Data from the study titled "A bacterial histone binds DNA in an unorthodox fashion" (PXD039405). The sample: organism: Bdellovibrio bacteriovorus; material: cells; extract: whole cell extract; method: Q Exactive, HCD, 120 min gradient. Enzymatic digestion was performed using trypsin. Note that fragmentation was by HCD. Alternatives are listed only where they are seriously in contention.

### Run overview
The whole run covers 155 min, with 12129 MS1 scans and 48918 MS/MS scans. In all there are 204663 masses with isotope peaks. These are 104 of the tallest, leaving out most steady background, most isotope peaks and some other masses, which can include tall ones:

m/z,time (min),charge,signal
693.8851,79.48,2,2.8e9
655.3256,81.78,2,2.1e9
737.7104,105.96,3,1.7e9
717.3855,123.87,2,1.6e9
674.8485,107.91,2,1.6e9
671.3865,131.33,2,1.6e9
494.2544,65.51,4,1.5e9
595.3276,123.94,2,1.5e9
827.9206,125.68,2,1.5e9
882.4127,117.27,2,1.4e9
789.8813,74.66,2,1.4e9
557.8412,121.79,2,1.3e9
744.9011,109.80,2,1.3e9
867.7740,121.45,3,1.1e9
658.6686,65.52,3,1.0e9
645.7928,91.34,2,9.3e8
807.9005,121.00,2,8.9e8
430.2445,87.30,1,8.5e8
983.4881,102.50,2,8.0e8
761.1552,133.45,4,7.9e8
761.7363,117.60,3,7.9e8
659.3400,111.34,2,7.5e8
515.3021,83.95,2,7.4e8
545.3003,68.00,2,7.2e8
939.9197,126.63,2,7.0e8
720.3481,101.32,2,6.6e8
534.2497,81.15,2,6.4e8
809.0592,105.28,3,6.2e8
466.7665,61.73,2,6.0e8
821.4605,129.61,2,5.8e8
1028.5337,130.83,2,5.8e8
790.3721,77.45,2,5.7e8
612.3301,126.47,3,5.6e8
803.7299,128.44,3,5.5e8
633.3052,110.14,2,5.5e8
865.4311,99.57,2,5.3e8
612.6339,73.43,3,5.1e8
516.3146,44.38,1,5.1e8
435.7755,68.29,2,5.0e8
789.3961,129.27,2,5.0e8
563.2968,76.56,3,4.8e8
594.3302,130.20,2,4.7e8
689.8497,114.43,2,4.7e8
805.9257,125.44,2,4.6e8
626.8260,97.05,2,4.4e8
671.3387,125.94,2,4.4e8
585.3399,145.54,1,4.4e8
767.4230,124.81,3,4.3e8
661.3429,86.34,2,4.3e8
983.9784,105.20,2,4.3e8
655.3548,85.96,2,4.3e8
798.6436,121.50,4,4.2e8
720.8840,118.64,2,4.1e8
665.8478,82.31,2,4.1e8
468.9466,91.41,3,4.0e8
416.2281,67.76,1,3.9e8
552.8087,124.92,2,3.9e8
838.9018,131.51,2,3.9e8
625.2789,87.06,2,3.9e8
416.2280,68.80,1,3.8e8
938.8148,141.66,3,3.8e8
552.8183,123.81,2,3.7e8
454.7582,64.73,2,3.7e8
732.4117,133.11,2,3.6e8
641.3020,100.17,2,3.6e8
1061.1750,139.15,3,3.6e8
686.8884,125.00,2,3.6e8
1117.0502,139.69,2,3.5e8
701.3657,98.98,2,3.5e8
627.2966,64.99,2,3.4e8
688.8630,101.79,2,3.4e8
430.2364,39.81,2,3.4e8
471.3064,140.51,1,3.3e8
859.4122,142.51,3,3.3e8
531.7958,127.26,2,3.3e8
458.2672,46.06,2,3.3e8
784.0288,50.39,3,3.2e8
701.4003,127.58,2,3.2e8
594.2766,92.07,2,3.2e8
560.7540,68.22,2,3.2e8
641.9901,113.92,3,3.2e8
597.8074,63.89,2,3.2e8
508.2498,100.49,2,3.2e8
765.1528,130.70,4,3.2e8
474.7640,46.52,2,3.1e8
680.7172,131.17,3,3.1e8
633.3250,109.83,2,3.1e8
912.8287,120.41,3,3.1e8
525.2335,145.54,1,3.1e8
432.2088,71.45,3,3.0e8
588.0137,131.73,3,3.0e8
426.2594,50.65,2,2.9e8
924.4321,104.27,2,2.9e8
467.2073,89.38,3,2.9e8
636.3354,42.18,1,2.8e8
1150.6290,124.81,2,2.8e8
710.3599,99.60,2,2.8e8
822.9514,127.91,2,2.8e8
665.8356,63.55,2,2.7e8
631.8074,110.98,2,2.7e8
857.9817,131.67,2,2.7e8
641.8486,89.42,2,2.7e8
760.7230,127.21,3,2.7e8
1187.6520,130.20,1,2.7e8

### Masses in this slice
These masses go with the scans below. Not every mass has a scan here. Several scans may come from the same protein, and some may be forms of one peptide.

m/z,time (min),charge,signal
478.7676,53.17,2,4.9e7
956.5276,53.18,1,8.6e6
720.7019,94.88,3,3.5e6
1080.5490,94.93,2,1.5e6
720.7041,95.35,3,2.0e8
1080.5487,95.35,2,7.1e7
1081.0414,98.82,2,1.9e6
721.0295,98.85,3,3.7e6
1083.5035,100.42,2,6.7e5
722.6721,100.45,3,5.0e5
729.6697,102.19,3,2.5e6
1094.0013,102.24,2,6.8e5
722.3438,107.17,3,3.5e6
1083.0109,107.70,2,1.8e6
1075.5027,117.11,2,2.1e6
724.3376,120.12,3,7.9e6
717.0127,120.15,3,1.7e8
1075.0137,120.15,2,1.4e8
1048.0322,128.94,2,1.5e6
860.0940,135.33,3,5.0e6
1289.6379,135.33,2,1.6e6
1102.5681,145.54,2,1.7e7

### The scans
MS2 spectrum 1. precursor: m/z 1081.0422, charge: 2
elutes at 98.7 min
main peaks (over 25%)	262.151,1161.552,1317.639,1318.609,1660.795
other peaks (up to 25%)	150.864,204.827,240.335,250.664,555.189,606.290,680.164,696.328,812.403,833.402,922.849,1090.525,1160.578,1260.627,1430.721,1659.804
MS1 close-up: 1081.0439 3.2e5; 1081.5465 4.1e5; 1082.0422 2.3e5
Likeliest peptide: LTSTVDNLGVAQENLSAAN(deam)SR
Assignment confidence: probable
Lower-ranked matches: none close
Labelled peaks: y2 (262.15), y6 (606.29), y8 (833.40), y10 (1090.53), y11 (1161.55), y12 (1260.63), y13 (1317.64), y14 (1430.72), y16 (1659.80)

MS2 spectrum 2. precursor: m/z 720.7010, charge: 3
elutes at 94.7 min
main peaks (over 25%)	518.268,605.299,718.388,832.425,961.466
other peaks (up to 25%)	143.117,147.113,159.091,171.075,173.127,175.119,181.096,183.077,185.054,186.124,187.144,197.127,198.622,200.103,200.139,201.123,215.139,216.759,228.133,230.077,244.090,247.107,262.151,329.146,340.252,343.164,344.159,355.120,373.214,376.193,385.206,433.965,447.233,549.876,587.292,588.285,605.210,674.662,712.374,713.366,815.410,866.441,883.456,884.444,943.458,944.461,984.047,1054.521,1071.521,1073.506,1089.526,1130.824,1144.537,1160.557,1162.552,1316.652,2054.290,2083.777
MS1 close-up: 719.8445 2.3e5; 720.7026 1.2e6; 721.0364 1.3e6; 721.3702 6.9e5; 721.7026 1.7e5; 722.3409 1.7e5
Relative to scan 1, this peptide measures about 0.99 Da lighter. Shared peaks include scan 1's y2. Moved by the same mass: scan 1's y6 to 605.30, y8 to 832.43, y10 to 1089.53, y11 to 1160.56, y13 to 1316.65.
Likeliest peptide: LTSTVDNLGVAQENLSAANSR
Assignment confidence: confident
Lower-ranked matches: none close
Labelled peaks: int(TV-CO) (173.13), y1 (175.12), a2 (187.14), b2-H2O (197.13), int(AQ) (200.10), int(NL-CO) (200.14), int(TV) (201.12), b2 (215.14), int(NL) (228.13), int(DN) (230.08), y2 (262.15), int(VDN) (329.15), y3 (376.19), b4-H2O (385.21), y4 (447.23), y5 (518.27), y6-H2O (587.29), y6 (605.30), y7 (718.39), y8 (832.43), b9-H2O (883.46), b9-NH3 (884.44), y9-H2O (943.46), y9 (961.47), y10-H2O (1071.52), y10 (1089.53), y11 (1160.56), y13 (1316.65)

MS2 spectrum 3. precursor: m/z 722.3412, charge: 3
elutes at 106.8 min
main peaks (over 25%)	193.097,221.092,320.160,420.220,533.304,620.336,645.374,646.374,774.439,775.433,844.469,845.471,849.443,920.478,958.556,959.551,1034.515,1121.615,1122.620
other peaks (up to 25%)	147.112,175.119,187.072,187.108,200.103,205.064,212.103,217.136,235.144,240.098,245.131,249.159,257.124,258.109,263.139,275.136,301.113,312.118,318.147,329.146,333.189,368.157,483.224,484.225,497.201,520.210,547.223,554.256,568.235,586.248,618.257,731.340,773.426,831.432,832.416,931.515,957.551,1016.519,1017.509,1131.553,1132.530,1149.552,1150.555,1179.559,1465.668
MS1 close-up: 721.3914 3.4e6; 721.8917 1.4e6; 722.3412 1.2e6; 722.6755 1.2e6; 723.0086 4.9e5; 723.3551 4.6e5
Likeliest peptide: EGAQEALGM(ox)LDNAQTSISGTR
Assignment confidence: confident
Lower-ranked matches: none close
Labelled peaks: y1 (175.12), b2 (187.07), b3-H2O (240.10), int(GAQ) (257.12), b3 (258.11), int(DNA) (301.11), int(LGM(ox)) (318.15), int(AQE) (329.15), y3 (333.19), b4-H2O (368.16), y4 (420.22), b5-H2O (497.20), y5 (533.30), b6-H2O (568.24), b6 (586.25), y6 (620.34), y8-H2O (831.43), y8-NH3 (832.42), y8 (849.44), y9 (920.48), y10-H2O (1016.52), y10 (1034.52), y11-NH3 (1132.53), y11 (1149.55)

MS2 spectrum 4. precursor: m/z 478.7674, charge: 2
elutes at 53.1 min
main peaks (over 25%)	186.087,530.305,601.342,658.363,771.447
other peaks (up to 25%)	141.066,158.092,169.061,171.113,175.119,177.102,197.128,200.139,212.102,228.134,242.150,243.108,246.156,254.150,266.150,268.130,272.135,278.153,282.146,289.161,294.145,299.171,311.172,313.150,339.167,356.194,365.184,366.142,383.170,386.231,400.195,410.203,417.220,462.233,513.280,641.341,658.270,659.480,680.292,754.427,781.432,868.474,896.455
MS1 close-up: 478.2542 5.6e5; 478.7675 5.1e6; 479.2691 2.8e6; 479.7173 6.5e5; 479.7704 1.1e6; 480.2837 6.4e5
Likeliest peptide: ANLGALQNR
Assignment confidence: confident
Lower-ranked matches: none close
Labelled peaks: a2 (158.09), b2-NH3 (169.06), int(LG) (171.11), y1 (175.12), b2 (186.09), int(NL-CO) (200.14), int(NL) (228.13), int(LQ) (242.15), int(QN) (243.11), y2-NH3 (272.14), b3-NH3 (282.15), y2 (289.16), b3 (299.17), b4-NH3 (339.17), b4 (356.19), y7++ (386.23), y3-NH3 (400.20), b5-NH3 (410.20), y3 (417.22), y4-NH3 (513.28), y4 (530.31), y5 (601.34), y6-NH3 (641.34), y6 (658.36), y7-NH3 (754.43), y7 (771.45)

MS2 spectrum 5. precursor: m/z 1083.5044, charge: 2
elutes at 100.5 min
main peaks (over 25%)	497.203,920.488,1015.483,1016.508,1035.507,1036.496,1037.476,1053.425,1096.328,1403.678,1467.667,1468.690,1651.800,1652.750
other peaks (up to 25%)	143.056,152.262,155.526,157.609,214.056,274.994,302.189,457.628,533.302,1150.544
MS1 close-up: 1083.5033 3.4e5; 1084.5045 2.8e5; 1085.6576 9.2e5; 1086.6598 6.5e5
Compared with scan 3, this peptide measures about 0.99 Da heavier. Shared peaks include scan 3's y5 and y9. Moved by the same mass: scan 3's y10 to 1035.51, y11 to 1150.54.
Likeliest peptide: EGAQEALGM(ox)LDN(deam)AQTSISGTR
Assignment confidence: probable
Lower-ranked matches: none close
Labelled peaks: b5-H2O (497.20), y5 (533.30), y9 (920.49), y10 (1035.51), y11 (1150.54), y14-CH4SO (1403.68), y14 (1467.67), y16 (1651.80)

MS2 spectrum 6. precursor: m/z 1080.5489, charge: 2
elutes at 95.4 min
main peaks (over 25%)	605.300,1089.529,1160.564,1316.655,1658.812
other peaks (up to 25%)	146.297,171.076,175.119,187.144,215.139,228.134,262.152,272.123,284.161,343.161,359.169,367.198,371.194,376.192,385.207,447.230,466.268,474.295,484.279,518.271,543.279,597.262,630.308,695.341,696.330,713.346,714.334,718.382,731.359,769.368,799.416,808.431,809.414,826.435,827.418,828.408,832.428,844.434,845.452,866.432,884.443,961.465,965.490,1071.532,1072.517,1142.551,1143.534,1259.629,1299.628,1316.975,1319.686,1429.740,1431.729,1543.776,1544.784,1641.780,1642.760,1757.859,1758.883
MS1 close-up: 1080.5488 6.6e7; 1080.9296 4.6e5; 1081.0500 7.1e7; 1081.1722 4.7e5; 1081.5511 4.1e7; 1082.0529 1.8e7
The same neutral mass as scan 2, in a different charge state. Recurring here: scan 2's y5, y6, y7, y8, y9, y10, y11 and y13.
Likeliest peptide: LTSTVDNLGVAQENLSAANSR
Assignment confidence: confident
Lower-ranked matches: none close
Labelled peaks: y1 (175.12), a2 (187.14), b2 (215.14), int(NL) (228.13), y2 (262.15), b3-H2O (284.16), int(DNL) (343.16), y3-NH3 (359.17), y3 (376.19), b4-H2O (385.21), y4 (447.23), b5-H2O (484.28), y5 (518.27), y6 (605.30), b7-H2O (713.35), b7-NH3 (714.33), y7 (718.38), b7 (731.36), b8-H2O (826.44), b8-NH3 (827.42), y8 (832.43), b8 (844.43), b9-NH3 (884.44), y9 (961.47), precursor-H2O++ (1071.53), y10-NH3 (1072.52), y10 (1089.53), y11-H2O (1142.55), y11-NH3 (1143.53), y11 (1160.56), y12 (1259.63), y13-NH3 (1299.63), y13 (1316.66), y14 (1429.74), y15 (1543.78), y15 iso1 (1544.78), y16-NH3 (1641.78), y16 (1658.81), y17 (1757.86)

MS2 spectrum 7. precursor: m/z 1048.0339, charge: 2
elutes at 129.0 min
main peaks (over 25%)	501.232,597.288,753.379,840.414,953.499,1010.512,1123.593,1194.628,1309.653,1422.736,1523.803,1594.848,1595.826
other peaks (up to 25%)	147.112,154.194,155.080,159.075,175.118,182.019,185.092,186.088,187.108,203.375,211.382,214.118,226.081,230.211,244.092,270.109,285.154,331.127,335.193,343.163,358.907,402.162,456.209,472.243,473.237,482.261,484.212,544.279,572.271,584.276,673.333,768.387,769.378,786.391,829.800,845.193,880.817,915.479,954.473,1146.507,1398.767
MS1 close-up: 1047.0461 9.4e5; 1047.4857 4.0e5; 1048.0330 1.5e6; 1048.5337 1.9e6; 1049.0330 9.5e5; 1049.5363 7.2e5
Likeliest peptide: ASENVATLDALGLSGVDFSTK
Assignment confidence: confident
Lower-ranked matches: none close
Labelled peaks: y1 (147.11), b2 (159.08), int(NV) (214.12), int(EN-H2O) (226.08), int(EN) (244.09), b3-H2O (270.11), int(NVA) (285.15), int(SEN) (331.13), y3 (335.19), int(ENV) (343.16), b4 (402.16), a5 (473.24), y4 (482.26), b5-NH3 (484.21), b5 (501.23), b6 (572.27), y5 (597.29), y7 (753.38), b8-H2O (768.39), b8-NH3 (769.38), b8 (786.39), y8 (840.41), y9 (953.50), y10 (1010.51), y11 (1123.59), y12 (1194.63), y13 (1309.65), y14 (1422.74), y15 (1523.80), y16 (1594.85)

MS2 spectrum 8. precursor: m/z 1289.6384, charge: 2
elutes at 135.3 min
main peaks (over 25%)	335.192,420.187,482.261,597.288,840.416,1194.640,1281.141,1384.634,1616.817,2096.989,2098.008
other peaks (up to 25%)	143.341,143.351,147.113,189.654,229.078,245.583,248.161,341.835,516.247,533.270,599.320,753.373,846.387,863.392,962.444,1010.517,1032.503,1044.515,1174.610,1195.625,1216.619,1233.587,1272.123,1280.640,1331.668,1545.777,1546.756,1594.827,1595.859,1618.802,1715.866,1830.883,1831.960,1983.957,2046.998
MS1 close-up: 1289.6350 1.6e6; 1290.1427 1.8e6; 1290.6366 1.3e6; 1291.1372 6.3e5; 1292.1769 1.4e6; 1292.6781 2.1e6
Compared with scan 7, this peptide measures about 483.21 Da heavier. Shared peaks include scan 7's y1, y3, y4, y5, y7, y8, y10 and y12.
Likeliest peptide: ISFNASENVATLDALGLSGVDFSTK with a sodium ion in place of a proton (+21.982 Da); the site is not settled
Assignment confidence: probable
Lower-ranked matches: none close
Labelled peaks: y1 (147.11), y2 (248.16), y3 (335.19), int(SFNA) (420.19), y4 (482.26), b5-NH3 (516.25), b5 (533.27), y5 (597.29), y7 (753.37), y8 (840.42), b8 (863.39), b9 (962.44), y10 (1010.52), y12 (1194.64), precursor-H2O++ (1280.64), precursor-NH3++ (1281.14), b13 (1384.63), y15 (1545.78), y16 (1616.82), y17 (1715.87), b21 (2096.99), b21 iso1 (2098.01)

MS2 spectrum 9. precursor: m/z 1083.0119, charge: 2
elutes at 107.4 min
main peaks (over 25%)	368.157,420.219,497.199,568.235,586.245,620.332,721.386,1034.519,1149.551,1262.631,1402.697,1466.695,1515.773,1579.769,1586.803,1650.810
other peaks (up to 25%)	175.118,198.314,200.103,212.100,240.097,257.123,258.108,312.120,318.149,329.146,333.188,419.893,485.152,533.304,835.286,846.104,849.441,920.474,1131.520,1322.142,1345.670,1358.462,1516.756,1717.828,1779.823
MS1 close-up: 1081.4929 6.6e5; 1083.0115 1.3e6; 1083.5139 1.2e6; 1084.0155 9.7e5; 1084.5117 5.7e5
Same neutral mass as scan 3, at another charge. Recurring here: scan 3's y3, y4, y5, y6, y8, y9, y10 and y11.
Likeliest peptide: EGAQEALGM(ox)LDNAQTSISGTR
Assignment confidence: confident
Lower-ranked matches: none close
Labelled peaks: y1 (175.12), int(AQ) (200.10), b3-H2O (240.10), int(GAQ) (257.12), b3 (258.11), int(LGM(ox)) (318.15), int(AQE) (329.15), y3 (333.19), b4-H2O (368.16), y4 (420.22), b5-H2O (497.20), y5 (533.30), b6-H2O (568.24), b6 (586.25), y6 (620.33), y7 (721.39), y8 (849.44), y9 (920.47), y10 (1034.52), y11 (1149.55), y12 (1262.63), y13-CH4SO (1345.67), y14-CH4SO (1402.70), y14 (1466.70), y15-CH4SO (1515.77), y15 (1579.77), y16-CH4SO (1586.80), y16 (1650.81)

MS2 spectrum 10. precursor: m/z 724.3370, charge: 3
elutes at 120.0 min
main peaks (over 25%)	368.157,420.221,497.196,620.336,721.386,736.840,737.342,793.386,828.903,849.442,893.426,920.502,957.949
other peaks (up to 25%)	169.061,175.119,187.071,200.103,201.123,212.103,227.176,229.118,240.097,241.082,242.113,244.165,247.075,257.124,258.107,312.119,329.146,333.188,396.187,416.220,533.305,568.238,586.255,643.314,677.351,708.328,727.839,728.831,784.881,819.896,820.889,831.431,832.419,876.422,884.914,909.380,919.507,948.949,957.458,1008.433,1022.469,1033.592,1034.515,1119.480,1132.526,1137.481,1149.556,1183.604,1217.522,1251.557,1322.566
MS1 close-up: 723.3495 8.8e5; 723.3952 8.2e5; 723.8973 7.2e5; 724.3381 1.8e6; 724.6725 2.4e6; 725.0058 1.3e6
Likeliest peptide: no confident match

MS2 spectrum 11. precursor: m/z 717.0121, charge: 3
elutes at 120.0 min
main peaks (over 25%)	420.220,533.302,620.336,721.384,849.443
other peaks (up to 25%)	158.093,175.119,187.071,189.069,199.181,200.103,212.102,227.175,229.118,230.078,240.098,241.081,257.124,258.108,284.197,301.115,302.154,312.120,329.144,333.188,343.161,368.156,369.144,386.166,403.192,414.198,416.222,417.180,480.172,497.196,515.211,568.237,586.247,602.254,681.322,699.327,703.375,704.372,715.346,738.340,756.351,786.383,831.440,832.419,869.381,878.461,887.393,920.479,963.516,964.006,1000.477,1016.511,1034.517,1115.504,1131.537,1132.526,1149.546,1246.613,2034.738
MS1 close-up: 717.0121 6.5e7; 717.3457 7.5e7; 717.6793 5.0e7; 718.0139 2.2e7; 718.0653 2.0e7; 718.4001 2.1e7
Relative to scan 3, this peptide measures about 15.99 Da lighter. The peaks in common include that scan's y3, y4, y5, y6, y8, y9, y10 and y11.
Likeliest peptide: EGAQEALGMLDNAQTSISGTR
Assignment confidence: confident
Lower-ranked matches: none close
Labelled peaks: y1-NH3 (158.09), y1 (175.12), b2 (187.07), int(GM) (189.07), int(AQ) (200.10), int(LD) (229.12), int(DN) (230.08), b3-H2O (240.10), int(GAQ) (257.12), b3 (258.11), int(DNA) (301.12), int(LGM) (302.15), int(AQE) (329.14), y3 (333.19), int(LDN) (343.16), b4-H2O (368.16), b4-NH3 (369.14), b4 (386.17), y4-NH3 (403.19), int(LDNA) (414.20), y8-H2O++ (416.22), int(GMLD) (417.18), y4 (420.22), b5-H2O (497.20), b5 (515.21), y5 (533.30), b6-H2O (568.24), b6 (586.25), y6 (620.34), b7-H2O (681.32), b7 (699.33), y7-H2O (703.38), y7 (721.38), b8-H2O (738.34), b8 (756.35), y8-NH3 (832.42), y8 (849.44), b9-H2O (869.38), b9 (887.39), y9 (920.48), b10 (1000.48), y10-H2O (1016.51), y10 (1034.52), b11 (1115.50), y11-H2O (1131.54), y11-NH3 (1132.53), y11 (1149.55)

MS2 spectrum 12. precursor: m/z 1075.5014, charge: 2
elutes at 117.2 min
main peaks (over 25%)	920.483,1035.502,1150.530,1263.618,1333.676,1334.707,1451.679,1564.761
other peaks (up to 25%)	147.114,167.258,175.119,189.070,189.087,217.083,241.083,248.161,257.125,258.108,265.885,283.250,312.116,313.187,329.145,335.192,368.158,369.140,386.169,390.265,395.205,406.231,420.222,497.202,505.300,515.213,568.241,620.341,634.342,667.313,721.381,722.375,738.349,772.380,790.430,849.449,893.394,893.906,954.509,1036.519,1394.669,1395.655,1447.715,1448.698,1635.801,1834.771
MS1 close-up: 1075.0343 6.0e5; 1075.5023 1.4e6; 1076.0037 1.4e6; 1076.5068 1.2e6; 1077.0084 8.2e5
Compared with scan 11, the neutral mass is about 0.97 Da heavier. The peaks in common include scan 11's b4, b5, y1, y4, y6, y7, y8 and y9. Shifted by that mass: scan 11's y10 to 1035.50, y11 to 1150.53.
Likeliest peptide: EGAQEALGMLDN(deam)AQTSISGTR
Assignment confidence: confident
Lower-ranked matches: none close
Labelled peaks: y1 (175.12), int(GM) (189.07), int(TS) (189.09), int(GAQ) (257.13), b3 (258.11), int(AQE) (329.15), b4-H2O (368.16), b4-NH3 (369.14), b4 (386.17), y4 (420.22), b5-H2O (497.20), b5 (515.21), b6-H2O (568.24), y6 (620.34), y7 (721.38), b8-H2O (738.35), y8 (849.45), y9 (920.48), y10 (1035.50), y11 (1150.53), y12 (1263.62), y13 (1394.67), y14 (1451.68), y15 (1564.76), y16 (1635.80)

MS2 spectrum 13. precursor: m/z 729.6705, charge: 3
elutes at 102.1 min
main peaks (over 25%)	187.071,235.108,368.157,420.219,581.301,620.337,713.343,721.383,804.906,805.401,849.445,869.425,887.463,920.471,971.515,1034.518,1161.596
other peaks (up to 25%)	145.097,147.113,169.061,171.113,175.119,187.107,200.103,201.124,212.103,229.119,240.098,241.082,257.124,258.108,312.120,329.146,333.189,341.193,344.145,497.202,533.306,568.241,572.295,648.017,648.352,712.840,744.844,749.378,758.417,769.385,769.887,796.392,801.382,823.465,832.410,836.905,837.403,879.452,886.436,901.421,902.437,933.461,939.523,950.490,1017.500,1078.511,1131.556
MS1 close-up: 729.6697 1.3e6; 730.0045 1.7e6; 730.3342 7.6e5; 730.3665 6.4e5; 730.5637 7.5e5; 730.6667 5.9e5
Compared with scan 9, the neutral mass is about 21.98 Da heavier. Shared peaks include scan 9's y3, y4, y5, y6, y7, y8, y9 and y10.
Likeliest peptide: EGAQEALGM(ox)LDNAQTSISGTR with a sodium ion in place of a proton (+21.982 Da) (unlocalised)
Assignment confidence: probable
Lower-ranked matches: none close
Labelled peaks: b2-H2O (169.06), int(LG) (171.11), y1 (175.12), b2 (187.07), int(AQ) (200.10), int(SI) (201.12), b3-H2O (240.10), int(GAQ) (257.12), b3 (258.11), int(AQE) (329.15), y3 (333.19), b4-H2O (368.16), y4 (420.22), b5-H2O (497.20), y5 (533.31), b6-H2O (568.24), y6 (620.34), y14-CH4SO++ (712.84), y14-CH4SO++ iso1 (713.34), y7 (721.38), y14++ (744.84), y15-CH4SO++ (769.39), y15++ (801.38), y16-CH4SO++ (804.91), y16-CH4SO++ iso1 (805.40), y8-NH3 (832.41), y16++ (836.91), y16++ iso1 (837.40), y8 (849.45), y17-CH4SO++ (869.43), y17++ (901.42), y9 (920.47), y10-NH3 (1017.50), y10 (1034.52)

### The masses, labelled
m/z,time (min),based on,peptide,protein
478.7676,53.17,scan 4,ANLGALQNR,fliC5
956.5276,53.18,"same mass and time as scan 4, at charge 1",ANLGALQNR,fliC5
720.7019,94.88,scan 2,LTSTVDNLGVAQENLSAANSR,fliC5
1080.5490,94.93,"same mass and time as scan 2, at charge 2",LTSTVDNLGVAQENLSAANSR,fliC5
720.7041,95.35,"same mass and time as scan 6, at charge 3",LTSTVDNLGVAQENLSAANSR,fliC5
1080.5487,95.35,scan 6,LTSTVDNLGVAQENLSAANSR,fliC5
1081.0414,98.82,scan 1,LTSTVDNLGVAQENLSAAN(deam)SR,fliC5
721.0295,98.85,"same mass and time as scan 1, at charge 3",LTSTVDNLGVAQENLSAAN(deam)SR,fliC5
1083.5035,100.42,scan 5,EGAQEALGM(ox)LDN(deam)AQTSISGTR,fliC5
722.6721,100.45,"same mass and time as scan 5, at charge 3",EGAQEALGM(ox)LDN(deam)AQTSISGTR,fliC5
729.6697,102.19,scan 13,"EGAQEALGM(ox)LDNAQTSISGTR and a sodium ion in place of a proton (+21.982 Da), position not fixed by the fragments",fliC5
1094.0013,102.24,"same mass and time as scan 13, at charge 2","EGAQEALGM(ox)LDNAQTSISGTR, carrying a sodium ion in place of a proton (+21.982 Da) at an undetermined site",fliC5
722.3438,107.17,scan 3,EGAQEALGM(ox)LDNAQTSISGTR,fliC5
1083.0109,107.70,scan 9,EGAQEALGM(ox)LDNAQTSISGTR,fliC5
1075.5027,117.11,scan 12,EGAQEALGMLDN(deam)AQTSISGTR,fliC5
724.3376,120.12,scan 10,not assigned,-
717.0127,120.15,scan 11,EGAQEALGMLDNAQTSISGTR,fliC5
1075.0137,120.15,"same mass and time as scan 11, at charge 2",EGAQEALGMLDNAQTSISGTR,fliC5
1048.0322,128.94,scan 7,ASENVATLDALGLSGVDFSTK,fliC5
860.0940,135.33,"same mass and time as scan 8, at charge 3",ISFNASENVATLDALGLSGVDFSTK with a sodium ion in place of a proton (+21.982 Da); the site is not settled,fliC5
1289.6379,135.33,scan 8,"ISFNASENVATLDALGLSGVDFSTK, carrying a sodium ion in place of a proton (+21.982 Da) at an undetermined site",fliC5
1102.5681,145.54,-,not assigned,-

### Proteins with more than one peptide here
- Scans 1, 2, 3, 4, 5, 6, 7, 8, 9, 11, 12 and 13: 5 peptides of Flagellin (fliC5, Q6H8R3). These scans cover residues 160-235 of its 277 residues.